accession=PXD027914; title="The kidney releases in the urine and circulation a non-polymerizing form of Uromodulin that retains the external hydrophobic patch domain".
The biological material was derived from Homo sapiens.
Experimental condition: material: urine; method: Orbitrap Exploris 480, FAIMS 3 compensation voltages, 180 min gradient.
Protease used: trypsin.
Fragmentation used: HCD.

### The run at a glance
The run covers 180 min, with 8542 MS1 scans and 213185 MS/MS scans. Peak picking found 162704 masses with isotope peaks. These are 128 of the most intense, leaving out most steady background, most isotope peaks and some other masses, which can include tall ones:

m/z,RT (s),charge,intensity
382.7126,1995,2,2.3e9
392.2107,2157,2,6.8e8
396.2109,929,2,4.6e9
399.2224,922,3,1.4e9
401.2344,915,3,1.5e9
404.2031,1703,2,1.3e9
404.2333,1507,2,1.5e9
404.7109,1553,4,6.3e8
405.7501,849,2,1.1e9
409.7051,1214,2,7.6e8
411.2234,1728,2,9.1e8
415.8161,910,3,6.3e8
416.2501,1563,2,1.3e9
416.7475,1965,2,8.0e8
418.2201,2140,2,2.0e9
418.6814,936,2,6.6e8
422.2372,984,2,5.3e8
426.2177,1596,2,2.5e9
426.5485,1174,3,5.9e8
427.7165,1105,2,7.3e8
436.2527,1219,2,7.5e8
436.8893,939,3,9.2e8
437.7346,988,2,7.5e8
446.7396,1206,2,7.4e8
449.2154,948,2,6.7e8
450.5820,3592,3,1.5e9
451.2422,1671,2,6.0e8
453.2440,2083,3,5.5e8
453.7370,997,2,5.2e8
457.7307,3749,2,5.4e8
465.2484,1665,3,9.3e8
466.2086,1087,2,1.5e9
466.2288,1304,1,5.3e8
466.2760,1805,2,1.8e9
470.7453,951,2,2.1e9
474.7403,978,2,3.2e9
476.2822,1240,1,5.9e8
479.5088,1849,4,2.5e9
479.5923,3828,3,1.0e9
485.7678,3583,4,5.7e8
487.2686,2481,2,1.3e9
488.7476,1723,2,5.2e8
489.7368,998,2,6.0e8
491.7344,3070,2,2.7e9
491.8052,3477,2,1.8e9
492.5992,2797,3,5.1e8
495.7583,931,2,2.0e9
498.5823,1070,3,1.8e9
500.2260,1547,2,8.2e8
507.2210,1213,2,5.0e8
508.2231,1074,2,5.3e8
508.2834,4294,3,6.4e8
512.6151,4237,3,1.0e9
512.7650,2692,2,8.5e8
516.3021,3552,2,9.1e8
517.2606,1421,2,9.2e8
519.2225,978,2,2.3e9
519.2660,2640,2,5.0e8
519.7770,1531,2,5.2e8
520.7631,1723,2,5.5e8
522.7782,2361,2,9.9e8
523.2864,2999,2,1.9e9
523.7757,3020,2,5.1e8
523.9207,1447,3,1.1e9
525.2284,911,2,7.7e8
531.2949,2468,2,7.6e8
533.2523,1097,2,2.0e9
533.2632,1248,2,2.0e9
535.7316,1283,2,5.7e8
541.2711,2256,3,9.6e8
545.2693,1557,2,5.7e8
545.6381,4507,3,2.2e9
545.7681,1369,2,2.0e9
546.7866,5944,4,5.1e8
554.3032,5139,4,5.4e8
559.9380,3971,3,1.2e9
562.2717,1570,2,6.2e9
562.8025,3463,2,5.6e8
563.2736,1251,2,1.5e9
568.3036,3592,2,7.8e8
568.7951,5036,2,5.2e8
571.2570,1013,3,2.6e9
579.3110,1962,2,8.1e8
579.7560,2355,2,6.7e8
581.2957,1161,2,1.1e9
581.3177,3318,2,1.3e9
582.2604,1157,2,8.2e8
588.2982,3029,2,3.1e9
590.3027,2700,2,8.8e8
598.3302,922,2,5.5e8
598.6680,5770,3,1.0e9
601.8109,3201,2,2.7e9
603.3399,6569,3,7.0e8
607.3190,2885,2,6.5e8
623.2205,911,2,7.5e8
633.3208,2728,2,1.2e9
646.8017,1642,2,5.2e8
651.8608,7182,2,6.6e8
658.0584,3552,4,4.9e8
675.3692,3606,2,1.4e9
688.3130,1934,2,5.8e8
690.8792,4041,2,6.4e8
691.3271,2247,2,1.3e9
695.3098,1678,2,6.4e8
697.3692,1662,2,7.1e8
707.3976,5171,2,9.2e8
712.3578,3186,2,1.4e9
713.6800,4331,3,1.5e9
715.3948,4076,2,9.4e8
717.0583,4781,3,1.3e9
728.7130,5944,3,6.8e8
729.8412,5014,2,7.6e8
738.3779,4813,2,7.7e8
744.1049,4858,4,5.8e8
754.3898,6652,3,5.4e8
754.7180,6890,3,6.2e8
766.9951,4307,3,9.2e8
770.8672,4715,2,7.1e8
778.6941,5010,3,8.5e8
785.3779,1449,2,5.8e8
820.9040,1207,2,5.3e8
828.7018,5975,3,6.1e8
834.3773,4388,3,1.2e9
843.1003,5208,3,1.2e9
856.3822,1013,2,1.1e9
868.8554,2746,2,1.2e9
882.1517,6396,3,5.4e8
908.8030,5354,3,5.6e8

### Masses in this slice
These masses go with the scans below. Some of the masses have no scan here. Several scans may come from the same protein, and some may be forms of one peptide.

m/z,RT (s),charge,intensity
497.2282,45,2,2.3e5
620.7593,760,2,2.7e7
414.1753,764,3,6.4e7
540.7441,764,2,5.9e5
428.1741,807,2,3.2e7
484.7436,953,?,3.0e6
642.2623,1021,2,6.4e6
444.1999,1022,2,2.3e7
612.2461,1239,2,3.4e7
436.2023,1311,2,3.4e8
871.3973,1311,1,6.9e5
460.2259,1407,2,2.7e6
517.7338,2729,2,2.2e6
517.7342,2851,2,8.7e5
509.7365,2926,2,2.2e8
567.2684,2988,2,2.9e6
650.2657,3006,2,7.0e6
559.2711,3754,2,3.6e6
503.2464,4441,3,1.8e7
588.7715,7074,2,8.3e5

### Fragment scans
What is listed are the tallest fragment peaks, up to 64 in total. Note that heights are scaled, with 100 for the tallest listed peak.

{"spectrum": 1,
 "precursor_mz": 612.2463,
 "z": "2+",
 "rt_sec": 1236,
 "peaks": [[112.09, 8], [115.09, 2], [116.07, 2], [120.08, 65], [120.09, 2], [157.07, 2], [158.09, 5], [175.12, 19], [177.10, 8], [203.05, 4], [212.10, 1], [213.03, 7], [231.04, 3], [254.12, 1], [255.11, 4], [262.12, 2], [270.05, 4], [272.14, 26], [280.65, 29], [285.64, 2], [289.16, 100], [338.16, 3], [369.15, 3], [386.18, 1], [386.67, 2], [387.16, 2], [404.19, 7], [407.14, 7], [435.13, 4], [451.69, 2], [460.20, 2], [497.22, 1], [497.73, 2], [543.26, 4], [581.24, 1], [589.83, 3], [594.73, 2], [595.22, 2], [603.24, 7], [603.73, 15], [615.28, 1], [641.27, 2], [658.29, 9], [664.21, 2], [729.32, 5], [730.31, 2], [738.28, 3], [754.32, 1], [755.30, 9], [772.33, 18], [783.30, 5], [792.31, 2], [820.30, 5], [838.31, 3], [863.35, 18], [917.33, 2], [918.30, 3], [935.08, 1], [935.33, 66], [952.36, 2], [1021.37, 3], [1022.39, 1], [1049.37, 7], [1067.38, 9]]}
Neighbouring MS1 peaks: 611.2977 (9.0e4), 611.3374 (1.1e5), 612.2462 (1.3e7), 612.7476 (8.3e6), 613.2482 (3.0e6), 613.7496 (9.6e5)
Assignment: C[+39.9949]SGFNDRDNR (0.75)
Protein: Uromodulin (UMOD, P07911), if the peptide is right
Fragment matches:
112.09: immonium R-NH3
120.08: immonium F
158.09: y(1)-NH3
175.12: y(1)
203.05: a(2)
213.03: b(2)-H2O
231.04: b(2)
262.12: internal-FN
270.05: b(3)-H2O
272.14: y(2)-NH3
289.16: y(2)
338.16: y(5)^2+
386.18: y(3)-H2O
386.67: y(6)-NH3^2+
387.16: y(3)-NH3
404.19: y(3)
407.14: a(4)
435.13: b(4)
460.20: y(7)-NH3^2+
497.22: y(8)^2+
497.73: y(8)^2+ isotope
543.26: y(4)-NH3
603.24: precursor-H2O^2+
603.73: precursor-NH3^2+
658.29: y(5)-NH3
664.21: b(6)
772.33: y(6)-NH3
792.31: a(7)
820.30: b(7)
918.30: b(8)-NH3
935.33: b(8)
1021.37: a(9)
1049.37: b(9)

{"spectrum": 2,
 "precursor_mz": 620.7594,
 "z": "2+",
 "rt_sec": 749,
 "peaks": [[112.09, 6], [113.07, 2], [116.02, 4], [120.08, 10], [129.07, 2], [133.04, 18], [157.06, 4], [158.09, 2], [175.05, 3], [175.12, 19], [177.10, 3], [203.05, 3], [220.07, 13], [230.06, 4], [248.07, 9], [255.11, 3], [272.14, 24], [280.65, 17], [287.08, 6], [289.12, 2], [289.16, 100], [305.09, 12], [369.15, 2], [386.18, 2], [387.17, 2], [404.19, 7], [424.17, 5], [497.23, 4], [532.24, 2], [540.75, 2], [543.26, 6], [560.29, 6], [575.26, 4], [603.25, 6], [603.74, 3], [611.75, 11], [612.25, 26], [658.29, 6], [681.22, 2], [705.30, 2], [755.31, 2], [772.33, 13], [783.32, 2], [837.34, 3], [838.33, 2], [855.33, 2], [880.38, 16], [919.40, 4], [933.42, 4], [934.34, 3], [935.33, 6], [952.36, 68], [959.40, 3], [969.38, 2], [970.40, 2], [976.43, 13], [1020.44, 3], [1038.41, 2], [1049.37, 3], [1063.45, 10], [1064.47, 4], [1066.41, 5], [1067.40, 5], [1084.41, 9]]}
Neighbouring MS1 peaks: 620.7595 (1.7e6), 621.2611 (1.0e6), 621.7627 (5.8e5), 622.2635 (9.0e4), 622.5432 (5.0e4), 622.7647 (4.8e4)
Assignment: C[+57.0215]SGFNDRDNR (0.99)
Protein: Uromodulin (UMOD, P07911)
Fragment matches:
112.09: immonium R-NH3
120.08: immonium F
133.04: a(1)
158.09: y(1)-NH3
175.12: y(1)
220.07: a(2)
230.06: b(2)-H2O
248.07: b(2)
272.14: y(2)-NH3
287.08: b(3)-H2O
289.16: y(2)
305.09: b(3)
386.18: y(3)-H2O
387.17: y(3)-NH3
404.19: y(3)
497.23: y(8)^2+
532.24: y(9)-NH3^2+
540.75: y(9)^2+
543.26: y(4)-NH3
560.29: y(4)
611.75: precursor-H2O^2+
612.25: precursor-NH3^2+
658.29: y(5)-NH3
681.22: b(6)
772.33: y(6)-NH3
837.34: b(7)
919.40: y(7)-NH3
934.34: b(8)-H2O
935.33: b(8)-NH3
952.36: b(8)
976.43: y(8)-NH3
1049.37: b(9)-NH3
1063.45: y(9)-NH3
1066.41: b(9)

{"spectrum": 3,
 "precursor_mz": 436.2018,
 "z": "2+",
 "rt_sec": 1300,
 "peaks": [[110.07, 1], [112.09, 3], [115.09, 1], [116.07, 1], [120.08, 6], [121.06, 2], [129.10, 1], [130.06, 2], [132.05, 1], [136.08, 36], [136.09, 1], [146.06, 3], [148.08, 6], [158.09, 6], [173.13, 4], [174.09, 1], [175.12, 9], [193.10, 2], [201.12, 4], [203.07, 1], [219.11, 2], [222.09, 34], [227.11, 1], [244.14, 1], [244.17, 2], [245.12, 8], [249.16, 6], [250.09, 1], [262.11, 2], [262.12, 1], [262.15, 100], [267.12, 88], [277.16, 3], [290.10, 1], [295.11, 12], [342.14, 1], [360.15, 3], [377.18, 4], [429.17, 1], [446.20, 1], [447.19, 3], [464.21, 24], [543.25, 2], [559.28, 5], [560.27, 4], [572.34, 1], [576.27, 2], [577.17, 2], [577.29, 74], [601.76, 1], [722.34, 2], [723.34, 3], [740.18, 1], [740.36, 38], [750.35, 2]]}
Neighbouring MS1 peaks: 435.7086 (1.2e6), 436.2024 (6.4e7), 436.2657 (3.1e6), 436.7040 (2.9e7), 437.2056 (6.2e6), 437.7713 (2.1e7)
Assignment: MYLSDSR (0.99)
Protein: Uromodulin (UMOD, P07911)
Fragment matches:
112.09: immonium R-NH3
136.08: immonium Y
158.09: y(1)-NH3
173.13: internal-LS-CO
175.12: y(1)
201.12: internal-LS
203.07: internal-SD
244.14: y(2)-H2O
245.12: y(2)-NH3
249.16: internal-YL-CO
262.15: y(2)
267.12: a(2)
277.16: internal-YL
290.10: internal-SDS
295.11: b(2)
360.15: y(3)-NH3
377.18: y(3)
446.20: y(4)-H2O
447.19: y(4)-NH3
464.21: y(4)
559.28: y(5)-H2O
560.27: y(5)-NH3
577.29: y(5)
722.34: y(6)-H2O
740.36: y(6)

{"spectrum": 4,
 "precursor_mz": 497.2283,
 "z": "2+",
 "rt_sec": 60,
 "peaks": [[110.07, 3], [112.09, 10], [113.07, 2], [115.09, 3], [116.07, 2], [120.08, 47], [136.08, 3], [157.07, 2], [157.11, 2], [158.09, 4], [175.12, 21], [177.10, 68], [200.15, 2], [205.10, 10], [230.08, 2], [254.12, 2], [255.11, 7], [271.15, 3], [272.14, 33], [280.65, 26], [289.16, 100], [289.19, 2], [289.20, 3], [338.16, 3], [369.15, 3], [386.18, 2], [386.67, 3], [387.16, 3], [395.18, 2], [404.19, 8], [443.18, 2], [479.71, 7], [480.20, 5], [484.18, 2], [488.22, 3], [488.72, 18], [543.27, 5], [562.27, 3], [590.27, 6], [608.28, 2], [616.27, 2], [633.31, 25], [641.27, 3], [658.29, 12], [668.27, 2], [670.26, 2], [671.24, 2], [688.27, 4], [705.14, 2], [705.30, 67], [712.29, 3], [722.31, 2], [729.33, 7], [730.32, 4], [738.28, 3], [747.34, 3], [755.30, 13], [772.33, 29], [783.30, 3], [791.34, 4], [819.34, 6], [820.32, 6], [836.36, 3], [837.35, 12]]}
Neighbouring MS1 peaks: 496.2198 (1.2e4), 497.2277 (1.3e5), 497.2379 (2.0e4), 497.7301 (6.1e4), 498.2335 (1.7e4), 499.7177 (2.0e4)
Relative to scan 2, this peptide measures about 247.06 Da lighter. Recurring here: that scan's y(1), y(2) and y(3). Shifted by that mass: that scan's b(7) to 590.27 (b(5) here), b(8) to 705.30 (b(6) here), b(9) to 819.34 (b(7) here).
Assignment: GFNDRDNR (0.99)
Protein: Uromodulin (UMOD, P07911)
Fragment matches:
112.09: immonium R-NH3
120.08: immonium F
157.11: y(1)-H2O
158.09: y(1)-NH3
175.12: y(1)
177.10: a(2)
205.10: b(2)
230.08: internal-ND
271.15: y(2)-H2O
272.14: y(2)-NH3
280.65: y(4)^2+
289.16: y(2)
338.16: y(5)^2+
386.18: y(3)-H2O
386.67: y(6)-NH3^2+
387.16: y(3)-NH3
395.18: y(6)^2+
404.19: y(3)
488.22: precursor-H2O^2+
488.72: precursor-NH3^2+
543.27: y(4)-NH3
562.27: a(5)
590.27: b(5)
658.29: y(5)-NH3
688.27: b(6)-NH3
705.30: b(6)
772.33: y(6)-NH3
819.34: b(7)

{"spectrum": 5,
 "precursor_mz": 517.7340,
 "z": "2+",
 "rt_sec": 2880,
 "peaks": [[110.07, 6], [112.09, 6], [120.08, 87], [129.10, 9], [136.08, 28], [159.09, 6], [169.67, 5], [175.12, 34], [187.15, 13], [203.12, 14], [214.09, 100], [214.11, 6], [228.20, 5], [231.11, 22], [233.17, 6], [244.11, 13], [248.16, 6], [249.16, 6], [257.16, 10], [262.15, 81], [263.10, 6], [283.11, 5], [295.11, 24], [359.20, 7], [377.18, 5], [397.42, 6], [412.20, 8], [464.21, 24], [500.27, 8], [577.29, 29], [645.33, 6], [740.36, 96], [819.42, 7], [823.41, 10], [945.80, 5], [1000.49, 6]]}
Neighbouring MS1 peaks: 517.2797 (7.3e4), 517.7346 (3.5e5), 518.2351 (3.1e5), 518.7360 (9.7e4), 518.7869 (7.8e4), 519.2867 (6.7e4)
Relative to scan 3, the neutral mass is about 163.06 Da heavier. Shared peaks include that scan's y(1), y(2), y(3), y(4), y(5) and y(6).
Assignment: FM[+15.9949]YLSDSR (0.99)
Protein: Uromodulin (UMOD, P07911)
Fragment matches:
112.09: immonium R-NH3
120.08: immonium F
136.08: immonium Y
175.12: y(1)
231.11: b(2)-CH4SO
262.15: y(2)
295.11: b(2)
377.18: y(3)
464.21: y(4)
577.29: y(5)
740.36: y(6)

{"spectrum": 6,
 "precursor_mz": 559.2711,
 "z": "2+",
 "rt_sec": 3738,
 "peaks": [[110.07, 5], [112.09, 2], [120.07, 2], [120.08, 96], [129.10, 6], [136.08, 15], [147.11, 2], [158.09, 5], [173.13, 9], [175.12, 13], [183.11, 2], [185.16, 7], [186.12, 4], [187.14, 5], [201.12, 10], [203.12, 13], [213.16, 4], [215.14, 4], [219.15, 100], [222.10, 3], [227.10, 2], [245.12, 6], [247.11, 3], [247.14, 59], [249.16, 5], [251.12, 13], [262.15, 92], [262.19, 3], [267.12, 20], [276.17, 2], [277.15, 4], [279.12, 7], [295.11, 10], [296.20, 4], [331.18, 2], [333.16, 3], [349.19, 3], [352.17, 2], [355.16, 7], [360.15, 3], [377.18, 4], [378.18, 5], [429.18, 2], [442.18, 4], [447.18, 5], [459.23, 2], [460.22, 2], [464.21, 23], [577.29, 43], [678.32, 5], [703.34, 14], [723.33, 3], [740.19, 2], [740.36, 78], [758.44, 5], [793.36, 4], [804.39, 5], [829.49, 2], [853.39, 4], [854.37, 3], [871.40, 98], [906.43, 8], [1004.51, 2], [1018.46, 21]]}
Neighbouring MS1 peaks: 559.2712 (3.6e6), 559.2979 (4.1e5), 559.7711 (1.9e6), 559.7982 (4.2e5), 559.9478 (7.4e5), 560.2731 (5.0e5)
Compared with scan 3, the neutral mass is about 246.14 Da heavier. Recurring here: that scan's y(1), y(2), y(3), y(4), y(5) and y(6).
Assignment: VFMYLSDSR (0.99)
Protein: Uromodulin (UMOD, P07911)
Fragment matches:
112.09: immonium R-NH3
120.08: immonium F
136.08: immonium Y
158.09: y(1)-NH3
173.13: internal-LS-CO
175.12: y(1)
183.11: internal-LS-H2O
201.12: internal-LS
219.15: a(2)
245.12: y(2)-NH3
247.14: b(2)
249.16: internal-YL-CO
251.12: internal-FM-CO
262.15: y(2)
267.12: internal-MY-CO
277.15: internal-YL
279.12: internal-FM
295.11: internal-MY
360.15: y(3)-NH3
377.18: y(3)
378.18: b(3)
447.18: y(4)-NH3
464.21: y(4)
577.29: y(5)
723.33: y(6)-NH3
740.36: y(6)
853.39: y(7)-H2O
854.37: y(7)-NH3
871.40: y(7)
1018.46: y(8)

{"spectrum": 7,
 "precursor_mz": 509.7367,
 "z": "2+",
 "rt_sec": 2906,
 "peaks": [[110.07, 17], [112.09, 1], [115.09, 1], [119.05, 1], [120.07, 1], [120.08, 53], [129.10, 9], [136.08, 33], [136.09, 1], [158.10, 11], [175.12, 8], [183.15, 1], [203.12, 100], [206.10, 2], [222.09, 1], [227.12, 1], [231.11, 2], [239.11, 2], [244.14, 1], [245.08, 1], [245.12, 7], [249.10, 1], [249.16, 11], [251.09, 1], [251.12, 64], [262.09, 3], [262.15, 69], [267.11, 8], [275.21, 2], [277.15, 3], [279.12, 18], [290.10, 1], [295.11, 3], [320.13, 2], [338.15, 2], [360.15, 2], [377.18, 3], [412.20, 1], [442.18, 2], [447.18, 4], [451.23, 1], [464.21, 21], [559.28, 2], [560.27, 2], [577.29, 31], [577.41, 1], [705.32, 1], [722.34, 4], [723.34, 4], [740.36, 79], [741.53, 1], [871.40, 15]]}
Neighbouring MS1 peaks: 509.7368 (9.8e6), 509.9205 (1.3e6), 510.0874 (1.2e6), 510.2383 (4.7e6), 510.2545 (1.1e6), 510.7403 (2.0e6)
Against scan 5, this peptide measures about 15.99 Da lighter. Shared peaks include scan 5's y(1), y(2), y(3), y(4), y(5) and y(6). Moved by the same mass: scan 5's b(2) to 279.12.
Assignment: FMYLSDSR (0.99)
Protein: Uromodulin (UMOD, P07911)
Fragment matches:
112.09: immonium R-NH3
120.08: immonium F
136.08: immonium Y
175.12: y(1)
244.14: y(2)-H2O
245.12: y(2)-NH3
249.16: internal-YL-CO
251.12: a(2)
262.15: y(2)
267.11: internal-MY-CO
277.15: internal-YL
279.12: b(2)
290.10: internal-SDS
295.11: internal-MY
360.15: y(3)-NH3
377.18: y(3)
442.18: b(3)
447.18: y(4)-NH3
464.21: y(4)
559.28: y(5)-H2O
560.27: y(5)-NH3
577.29: y(5)
722.34: y(6)-H2O
723.34: y(6)-NH3
740.36: y(6)
871.40: y(7)

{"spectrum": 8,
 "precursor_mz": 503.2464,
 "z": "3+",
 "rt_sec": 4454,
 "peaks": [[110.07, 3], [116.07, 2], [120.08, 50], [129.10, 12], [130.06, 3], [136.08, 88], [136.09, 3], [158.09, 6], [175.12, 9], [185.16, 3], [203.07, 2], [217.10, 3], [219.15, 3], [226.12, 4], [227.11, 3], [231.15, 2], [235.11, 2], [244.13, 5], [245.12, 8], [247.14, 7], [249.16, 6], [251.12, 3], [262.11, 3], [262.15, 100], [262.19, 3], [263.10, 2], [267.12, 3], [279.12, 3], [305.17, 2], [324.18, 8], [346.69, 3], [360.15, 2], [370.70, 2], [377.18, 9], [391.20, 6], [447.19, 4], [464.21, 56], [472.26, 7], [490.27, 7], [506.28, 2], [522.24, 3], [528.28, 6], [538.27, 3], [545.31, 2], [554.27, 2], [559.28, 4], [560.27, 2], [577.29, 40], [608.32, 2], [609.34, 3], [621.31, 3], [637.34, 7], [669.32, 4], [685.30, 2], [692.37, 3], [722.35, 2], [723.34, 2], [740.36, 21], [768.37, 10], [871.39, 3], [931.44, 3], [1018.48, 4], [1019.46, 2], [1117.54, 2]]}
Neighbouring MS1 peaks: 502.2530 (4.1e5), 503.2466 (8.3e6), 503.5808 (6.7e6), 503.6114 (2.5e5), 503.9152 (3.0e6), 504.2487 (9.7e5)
Relative to scan 6, this peptide measures about 390.19 Da heavier. The peaks in common include that scan's y(1), y(2), y(3), y(4), y(5), y(6), y(7) and y(8). Shifted by that mass: scan 6's b(2) to 637.34 (b(5) here), b(3) to 768.37 (b(6) here).
Assignment: FDKVFMYLSDSR (0.99)
Protein: Uromodulin (UMOD, P07911)
Fragment matches:
120.08: immonium F
136.08: immonium Y
158.09: y(1)-NH3
175.12: y(1)
203.07: internal-SD
219.15: internal-VF-CO
235.11: a(2)
245.12: y(2)-NH3
247.14: internal-VF
251.12: internal-FM-CO
262.15: y(2)
263.10: b(2)
279.12: internal-FM
360.15: y(3)-NH3
377.18: y(3)
391.20: b(3)
447.19: y(4)-NH3
464.21: y(4)
472.26: b(4)-H2O
490.27: b(4)
506.28: internal-KVFM
559.28: y(5)-H2O
560.27: y(5)-NH3
577.29: y(5)
609.34: a(5)
637.34: b(5)
722.35: y(6)-H2O
723.34: y(6)-NH3
740.36: y(6)
768.37: b(6)
871.39: y(7)
931.44: b(7)
1018.48: y(8)
1117.54: y(9)

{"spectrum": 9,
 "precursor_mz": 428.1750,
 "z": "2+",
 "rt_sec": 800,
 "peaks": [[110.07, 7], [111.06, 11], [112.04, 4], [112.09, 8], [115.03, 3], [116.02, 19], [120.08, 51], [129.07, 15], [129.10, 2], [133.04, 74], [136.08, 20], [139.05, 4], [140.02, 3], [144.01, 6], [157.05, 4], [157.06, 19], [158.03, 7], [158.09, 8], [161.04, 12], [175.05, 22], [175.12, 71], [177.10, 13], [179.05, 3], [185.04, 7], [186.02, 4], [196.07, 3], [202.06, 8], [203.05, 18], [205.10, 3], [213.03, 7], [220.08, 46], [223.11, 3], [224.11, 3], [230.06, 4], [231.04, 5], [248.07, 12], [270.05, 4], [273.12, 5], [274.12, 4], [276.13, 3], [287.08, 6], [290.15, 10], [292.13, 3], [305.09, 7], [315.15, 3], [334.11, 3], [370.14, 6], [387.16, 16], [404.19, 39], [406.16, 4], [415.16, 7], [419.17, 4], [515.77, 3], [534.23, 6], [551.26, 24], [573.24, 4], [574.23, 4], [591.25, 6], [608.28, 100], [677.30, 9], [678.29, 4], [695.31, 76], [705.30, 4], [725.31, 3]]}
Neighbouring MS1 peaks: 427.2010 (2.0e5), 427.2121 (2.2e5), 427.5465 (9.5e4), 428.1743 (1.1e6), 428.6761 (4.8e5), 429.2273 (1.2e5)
Against scan 2, the neutral mass is about 385.17 Da lighter. The peaks in common include that scan's b(2), b(3) and y(1).
Assignment: C[+57.0215]SGFNDR (0.99)
Protein: Uromodulin (UMOD, P07911)
Fragment matches:
112.09: immonium R-NH3
120.08: immonium F
133.04: a(1)
158.09: y(1)-NH3
175.12: y(1)
177.10: internal-GF-CO
205.10: internal-GF
220.08: a(2)
230.06: b(2)-H2O
248.07: b(2)
273.12: y(2)-NH3
274.12: internal-SGF-H2O
276.13: y(4)^2+
287.08: b(3)-H2O
290.15: y(2)
292.13: internal-SGF
305.09: b(3)
387.16: y(3)-NH3
404.19: y(3)
419.17: precursor-H2O^2+
534.23: y(4)-NH3
551.26: y(4)
591.25: y(5)-NH3
608.28: y(5)
677.30: y(6)-H2O
695.31: y(6)

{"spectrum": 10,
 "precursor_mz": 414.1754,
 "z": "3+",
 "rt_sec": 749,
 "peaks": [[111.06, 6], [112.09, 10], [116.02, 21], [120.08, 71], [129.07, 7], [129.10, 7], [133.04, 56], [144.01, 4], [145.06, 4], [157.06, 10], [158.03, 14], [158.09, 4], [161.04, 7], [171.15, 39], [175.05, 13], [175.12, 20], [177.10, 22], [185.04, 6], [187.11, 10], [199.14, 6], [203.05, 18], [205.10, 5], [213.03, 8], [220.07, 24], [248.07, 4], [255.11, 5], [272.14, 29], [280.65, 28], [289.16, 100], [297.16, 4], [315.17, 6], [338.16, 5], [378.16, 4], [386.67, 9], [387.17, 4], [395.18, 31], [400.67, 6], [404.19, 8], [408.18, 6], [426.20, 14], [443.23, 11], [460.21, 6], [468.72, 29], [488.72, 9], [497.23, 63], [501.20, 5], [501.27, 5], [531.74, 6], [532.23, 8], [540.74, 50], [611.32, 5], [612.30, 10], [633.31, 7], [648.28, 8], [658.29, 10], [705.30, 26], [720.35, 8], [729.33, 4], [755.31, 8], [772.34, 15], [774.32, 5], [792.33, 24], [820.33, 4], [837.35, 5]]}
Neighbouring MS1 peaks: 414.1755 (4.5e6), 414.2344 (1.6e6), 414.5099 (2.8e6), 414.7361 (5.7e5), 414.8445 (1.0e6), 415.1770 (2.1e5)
Same neutral mass as scan 2, in a different charge state and at about the same time. The peaks in common include that scan's b(2), y(1), y(2), y(3), y(8)^2+ and y(9)^2+.
Assignment: C[+57.0215]SGFNDRDNR (0.99)
Protein: Uromodulin (UMOD, P07911)
Fragment matches:
112.09: immonium R-NH3
120.08: immonium F
133.04: a(1)
145.06: internal-SG
158.09: y(1)-NH3
175.12: y(1)
177.10: internal-GF-CO
205.10: internal-GF
220.07: a(2)
248.07: b(2)
272.14: y(2)-NH3
280.65: y(4)^2+
289.16: y(2)
338.16: y(5)^2+
386.67: y(6)-NH3^2+
395.18: y(6)^2+
404.19: y(3)
460.21: y(7)-NH3^2+
468.72: y(7)^2+
488.72: y(8)-NH3^2+
497.23: y(8)^2+
531.74: y(9)-H2O^2+
532.23: y(9)-NH3^2+
540.74: y(9)^2+
658.29: y(5)-NH3
772.34: y(6)-NH3

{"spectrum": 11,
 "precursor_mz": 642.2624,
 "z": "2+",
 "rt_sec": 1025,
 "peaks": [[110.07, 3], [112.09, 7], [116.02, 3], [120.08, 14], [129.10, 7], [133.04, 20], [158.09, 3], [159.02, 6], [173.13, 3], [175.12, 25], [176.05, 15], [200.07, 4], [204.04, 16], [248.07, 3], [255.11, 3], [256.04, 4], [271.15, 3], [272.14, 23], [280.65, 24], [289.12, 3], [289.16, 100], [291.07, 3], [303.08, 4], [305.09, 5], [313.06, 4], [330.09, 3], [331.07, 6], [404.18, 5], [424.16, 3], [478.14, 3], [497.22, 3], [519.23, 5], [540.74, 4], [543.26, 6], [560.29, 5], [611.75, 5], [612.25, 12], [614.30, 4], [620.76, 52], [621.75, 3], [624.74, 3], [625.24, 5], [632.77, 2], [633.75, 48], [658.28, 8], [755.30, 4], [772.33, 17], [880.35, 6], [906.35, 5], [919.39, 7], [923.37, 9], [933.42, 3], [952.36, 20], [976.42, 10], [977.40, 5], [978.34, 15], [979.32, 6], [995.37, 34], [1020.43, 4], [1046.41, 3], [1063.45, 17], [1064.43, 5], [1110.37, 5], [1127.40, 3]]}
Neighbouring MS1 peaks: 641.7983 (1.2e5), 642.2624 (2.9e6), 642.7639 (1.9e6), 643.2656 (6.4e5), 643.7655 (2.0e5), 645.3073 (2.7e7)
Relative to scan 10, this peptide measures about 43.01 Da heavier. Recurring here: scan 10's y(1), y(2), y(3), y(8)^2+ and y(9)^2+. Shifted by that mass: scan 10's b(2) to 291.07.
Assignment: [+43.0058]-C[+57.0215]SGFNDRDNR (0.90)
Protein: Uromodulin (UMOD, P07911)
Fragment matches:
112.09: immonium R-NH3
120.08: immonium F
133.04: immonium C(cam)
158.09: y(1)-NH3
175.12: y(1)
176.05: a(1)
204.04: b(1)
271.15: y(2)-H2O
272.14: y(2)-NH3
289.16: y(2)
291.07: b(2)
330.09: b(3)-H2O
404.18: y(3)
497.22: y(8)^2+
540.74: y(9)^2+
543.26: y(4)-NH3
560.29: y(4)
633.75: precursor-NH3^2+
658.28: y(5)-NH3
772.33: y(6)-NH3
919.39: y(7)-NH3
976.42: y(8)-NH3
978.34: b(8)-NH3
995.37: b(8)
1063.45: y(9)-NH3

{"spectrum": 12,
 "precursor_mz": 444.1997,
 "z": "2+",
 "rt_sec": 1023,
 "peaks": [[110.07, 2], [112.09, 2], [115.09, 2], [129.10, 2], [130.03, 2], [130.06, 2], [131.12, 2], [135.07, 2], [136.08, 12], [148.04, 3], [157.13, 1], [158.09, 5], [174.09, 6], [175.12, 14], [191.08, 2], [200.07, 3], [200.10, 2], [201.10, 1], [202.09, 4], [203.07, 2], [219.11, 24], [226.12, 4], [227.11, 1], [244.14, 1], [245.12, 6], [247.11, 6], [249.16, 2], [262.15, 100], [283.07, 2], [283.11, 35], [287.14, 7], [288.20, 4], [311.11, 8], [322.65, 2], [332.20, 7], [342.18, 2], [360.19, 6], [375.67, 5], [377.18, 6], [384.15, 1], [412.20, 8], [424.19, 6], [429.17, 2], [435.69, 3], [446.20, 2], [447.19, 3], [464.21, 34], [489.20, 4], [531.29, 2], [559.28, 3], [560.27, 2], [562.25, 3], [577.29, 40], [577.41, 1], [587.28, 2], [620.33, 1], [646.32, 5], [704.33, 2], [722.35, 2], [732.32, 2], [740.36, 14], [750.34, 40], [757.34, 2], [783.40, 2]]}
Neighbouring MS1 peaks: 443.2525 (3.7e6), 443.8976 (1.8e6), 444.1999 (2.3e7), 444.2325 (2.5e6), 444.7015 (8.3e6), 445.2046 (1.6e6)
Compared with scan 3, this peptide measures about 16.00 Da heavier. Recurring here: scan 3's y(1), y(2), y(3), y(4), y(5) and y(6). Moved by the same mass: that scan's b(2) to 311.11.
Assignment: M[+15.9949]YLSDSR (0.99)
Protein: Uromodulin (UMOD, P07911)
Fragment matches:
112.09: immonium R-NH3
136.08: immonium Y
158.09: y(1)-NH3
175.12: y(1)
203.07: internal-SD
244.14: y(2)-H2O
245.12: y(2)-NH3
247.11: b(2)-CH4SO
262.15: y(2)
283.11: a(2)
311.11: b(2)
360.19: b(3)-CH4SO
377.18: y(3)
412.20: precursor-CH4SO^2+
424.19: b(3)
435.69: precursor-NH3^2+
446.20: y(4)-H2O
447.19: y(4)-NH3
464.21: y(4)
559.28: y(5)-H2O
560.27: y(5)-NH3
562.25: b(5)-CH4SO
577.29: y(5)
722.35: y(6)-H2O
740.36: y(6)

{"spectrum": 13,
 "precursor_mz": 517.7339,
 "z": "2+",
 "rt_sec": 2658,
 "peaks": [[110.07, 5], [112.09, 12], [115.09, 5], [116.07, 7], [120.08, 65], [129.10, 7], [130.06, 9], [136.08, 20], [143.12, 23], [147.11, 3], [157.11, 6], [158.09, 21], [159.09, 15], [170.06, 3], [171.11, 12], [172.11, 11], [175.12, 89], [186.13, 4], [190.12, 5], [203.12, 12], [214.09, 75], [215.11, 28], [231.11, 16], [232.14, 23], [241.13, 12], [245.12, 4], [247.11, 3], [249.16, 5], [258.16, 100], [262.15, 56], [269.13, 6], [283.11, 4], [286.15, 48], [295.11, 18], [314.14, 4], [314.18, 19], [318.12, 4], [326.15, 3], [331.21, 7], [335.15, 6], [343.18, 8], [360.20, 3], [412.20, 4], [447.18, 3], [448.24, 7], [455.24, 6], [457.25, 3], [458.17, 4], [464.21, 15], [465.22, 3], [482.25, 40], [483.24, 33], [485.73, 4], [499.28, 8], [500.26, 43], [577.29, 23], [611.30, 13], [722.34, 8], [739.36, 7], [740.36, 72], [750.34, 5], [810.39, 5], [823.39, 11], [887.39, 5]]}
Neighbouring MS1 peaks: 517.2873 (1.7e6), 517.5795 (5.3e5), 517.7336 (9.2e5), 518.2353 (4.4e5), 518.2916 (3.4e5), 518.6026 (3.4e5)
The same precursor as scan 5, but 4 min earlier. Shared peaks include scan 5's b(2), y(1), y(2), y(4), y(5) and y(6).
Assignment: FM[+15.9949]YLSDSR (0.99)
Protein: Uromodulin (UMOD, P07911)
Fragment matches:
112.09: immonium R-NH3
120.08: immonium F
136.08: immonium Y
157.11: y(1)-H2O
158.09: y(1)-NH3
175.12: y(1)
231.11: b(2)-CH4SO
245.12: y(2)-NH3
262.15: y(2)
295.11: b(2)
447.18: y(4)-NH3
458.17: b(3)
464.21: y(4)
485.73: precursor-CH4SO^2+
577.29: y(5)
740.36: y(6)
823.39: y(7)-CH4SO
887.39: y(7)

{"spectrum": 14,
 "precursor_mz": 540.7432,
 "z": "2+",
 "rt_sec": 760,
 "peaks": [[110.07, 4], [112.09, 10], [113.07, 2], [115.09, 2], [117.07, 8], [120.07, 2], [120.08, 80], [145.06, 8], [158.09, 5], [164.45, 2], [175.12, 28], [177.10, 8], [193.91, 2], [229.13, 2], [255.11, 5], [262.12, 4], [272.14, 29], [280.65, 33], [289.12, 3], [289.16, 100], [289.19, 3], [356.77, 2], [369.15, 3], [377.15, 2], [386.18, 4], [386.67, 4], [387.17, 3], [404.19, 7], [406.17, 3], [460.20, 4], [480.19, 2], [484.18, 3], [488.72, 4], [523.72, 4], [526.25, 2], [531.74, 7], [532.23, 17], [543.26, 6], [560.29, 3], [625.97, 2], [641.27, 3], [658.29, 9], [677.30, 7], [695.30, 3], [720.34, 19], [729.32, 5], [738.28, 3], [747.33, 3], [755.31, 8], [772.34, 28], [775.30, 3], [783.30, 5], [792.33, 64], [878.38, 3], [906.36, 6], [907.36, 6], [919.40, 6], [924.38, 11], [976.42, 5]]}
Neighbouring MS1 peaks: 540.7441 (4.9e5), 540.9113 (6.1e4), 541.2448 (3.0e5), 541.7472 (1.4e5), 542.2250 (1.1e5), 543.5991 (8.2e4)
Against scan 4, this peptide measures about 87.03 Da heavier. Recurring here: scan 4's y(1), y(2), y(3) and y(4)^2+. Moved by the same mass: scan 4's b(5) to 677.30 (b(6) here), b(6) to 792.33 (b(7) here), b(7) to 906.36 (b(8) here).
Assignment: SGFNDRDNR (0.99)
Protein: Uromodulin (UMOD, P07911)
Fragment matches:
112.09: immonium R-NH3
117.07: a(2)
120.08: immonium F
145.06: b(2)
158.09: y(1)-NH3
175.12: y(1)
262.12: internal-FN
272.14: y(2)-NH3
280.65: y(4)^2+
289.16: y(2)
377.15: internal-FND
386.18: y(3)-H2O
386.67: y(6)-NH3^2+
404.19: y(3)
406.17: b(4)
460.20: y(7)-NH3^2+
488.72: y(8)-NH3^2+
531.74: precursor-H2O^2+
532.23: precursor-NH3^2+
543.26: y(4)-NH3
560.29: y(4)
658.29: y(5)-NH3
677.30: b(6)
772.34: y(6)-NH3
775.30: b(7)-NH3
792.33: b(7)
878.38: a(8)
906.36: b(8)
919.40: y(7)-NH3
976.42: y(8)-NH3

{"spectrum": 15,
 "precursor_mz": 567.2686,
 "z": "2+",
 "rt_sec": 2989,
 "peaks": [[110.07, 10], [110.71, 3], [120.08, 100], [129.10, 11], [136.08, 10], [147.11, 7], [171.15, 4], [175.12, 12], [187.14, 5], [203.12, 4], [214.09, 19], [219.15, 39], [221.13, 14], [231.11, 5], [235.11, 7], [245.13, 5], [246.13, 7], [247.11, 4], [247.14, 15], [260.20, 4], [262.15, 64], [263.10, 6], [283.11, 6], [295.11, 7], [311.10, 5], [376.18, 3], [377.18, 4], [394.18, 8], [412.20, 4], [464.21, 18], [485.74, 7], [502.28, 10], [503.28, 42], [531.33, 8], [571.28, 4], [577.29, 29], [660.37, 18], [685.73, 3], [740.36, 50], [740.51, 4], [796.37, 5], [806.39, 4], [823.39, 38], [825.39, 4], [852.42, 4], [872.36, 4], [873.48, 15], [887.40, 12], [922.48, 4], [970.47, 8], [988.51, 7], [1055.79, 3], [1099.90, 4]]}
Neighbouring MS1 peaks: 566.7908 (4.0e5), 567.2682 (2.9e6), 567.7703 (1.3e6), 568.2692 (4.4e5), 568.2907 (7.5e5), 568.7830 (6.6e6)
Against scan 6, the neutral mass is about 15.99 Da heavier. Recurring here: that scan's b(2), y(1), y(2), y(3), y(4), y(5) and y(6). Shifted by that mass: scan 6's b(3) to 394.18, y(7) to 887.40.
Assignment: VFM[+15.9949]YLSDSR (0.99)
Protein: Uromodulin (UMOD, P07911)
Fragment matches:
120.08: immonium F
136.08: immonium Y
175.12: y(1)
219.15: a(2)
245.13: y(2)-NH3
247.14: b(2)
262.15: y(2)
295.11: internal-FM[+15.9949]
311.10: internal-M[+15.9949]Y
377.18: y(3)
394.18: b(3)
464.21: y(4)
577.29: y(5)
740.36: y(6)
823.39: y(7)-CH4SO
887.40: y(7)
970.47: y(8)-CH4SO

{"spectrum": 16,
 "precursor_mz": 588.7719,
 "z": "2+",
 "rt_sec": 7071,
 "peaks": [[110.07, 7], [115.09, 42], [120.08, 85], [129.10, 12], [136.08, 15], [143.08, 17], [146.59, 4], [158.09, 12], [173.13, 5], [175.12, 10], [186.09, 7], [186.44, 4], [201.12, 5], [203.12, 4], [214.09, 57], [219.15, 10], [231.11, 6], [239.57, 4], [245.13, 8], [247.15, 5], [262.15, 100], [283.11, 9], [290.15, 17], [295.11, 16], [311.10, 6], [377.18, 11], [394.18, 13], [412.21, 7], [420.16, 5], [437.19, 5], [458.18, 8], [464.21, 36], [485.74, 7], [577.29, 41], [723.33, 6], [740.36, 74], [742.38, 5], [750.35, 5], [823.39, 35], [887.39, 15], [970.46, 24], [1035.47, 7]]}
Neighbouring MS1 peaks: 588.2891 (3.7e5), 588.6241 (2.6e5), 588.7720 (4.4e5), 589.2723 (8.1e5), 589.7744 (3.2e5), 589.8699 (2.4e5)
Against scan 15, the neutral mass is about 43.01 Da heavier. The peaks in common include scan 15's y(1), y(2), y(3), y(4), y(5), y(6) and y(7). Moved by the same mass: that scan's b(2) to 290.15, b(3) to 437.19.
Assignment: [+43.0058]-VFM[+15.9949]YLSDSR (0.90)
Protein: Uromodulin (UMOD, P07911)
Fragment matches:
115.09: a(1)
120.08: immonium F
136.08: immonium Y
143.08: b(1)
158.09: y(1)-NH3
173.13: internal-LS-CO
175.12: y(1)
201.12: internal-LS
245.13: y(2)-NH3
262.15: y(2)
290.15: b(2)
295.11: internal-FM[+15.9949]
377.18: y(3)
437.19: b(3)
458.18: internal-FM[+15.9949]Y
464.21: y(4)
577.29: y(5)
723.33: y(6)-NH3
740.36: y(6)
823.39: y(7)-CH4SO
887.39: y(7)
970.46: y(8)-CH4SO

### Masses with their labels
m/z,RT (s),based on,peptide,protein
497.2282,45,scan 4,GFNDRDNR,UMOD
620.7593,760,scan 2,C[+57.0215]SGFNDRDNR,UMOD
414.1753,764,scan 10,C[+57.0215]SGFNDRDNR,UMOD
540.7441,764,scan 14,SGFNDRDNR,UMOD
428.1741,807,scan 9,C[+57.0215]SGFNDR,UMOD
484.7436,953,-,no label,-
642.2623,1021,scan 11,[+43.0058]-C[+57.0215]SGFNDRDNR,UMOD
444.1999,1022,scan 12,M[+15.9949]YLSDSR,UMOD
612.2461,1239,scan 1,C[+39.9949]SGFNDRDNR (uncertain),"UMOD, if the peptide is right"
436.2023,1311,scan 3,MYLSDSR,UMOD
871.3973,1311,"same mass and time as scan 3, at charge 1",MYLSDSR,UMOD
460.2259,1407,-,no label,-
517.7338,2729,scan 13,FM[+15.9949]YLSDSR,UMOD
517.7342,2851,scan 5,FM[+15.9949]YLSDSR,UMOD
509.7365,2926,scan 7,FMYLSDSR,UMOD
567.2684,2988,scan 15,VFM[+15.9949]YLSDSR,UMOD
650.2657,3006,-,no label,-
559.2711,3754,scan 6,VFMYLSDSR,UMOD
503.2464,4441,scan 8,FDKVFMYLSDSR,UMOD
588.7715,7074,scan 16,[+43.0058]-VFM[+15.9949]YLSDSR,UMOD

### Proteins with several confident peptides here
- Scans 2, 3, 4, 5, 6, 7, 8, 9, 10, 11, 12, 13, 14, 15 and 16: 8 peptides of Uromodulin (UMOD, P07911). These scans cover residues 354-375 of its 640 residues. Scan 1 may belong here too.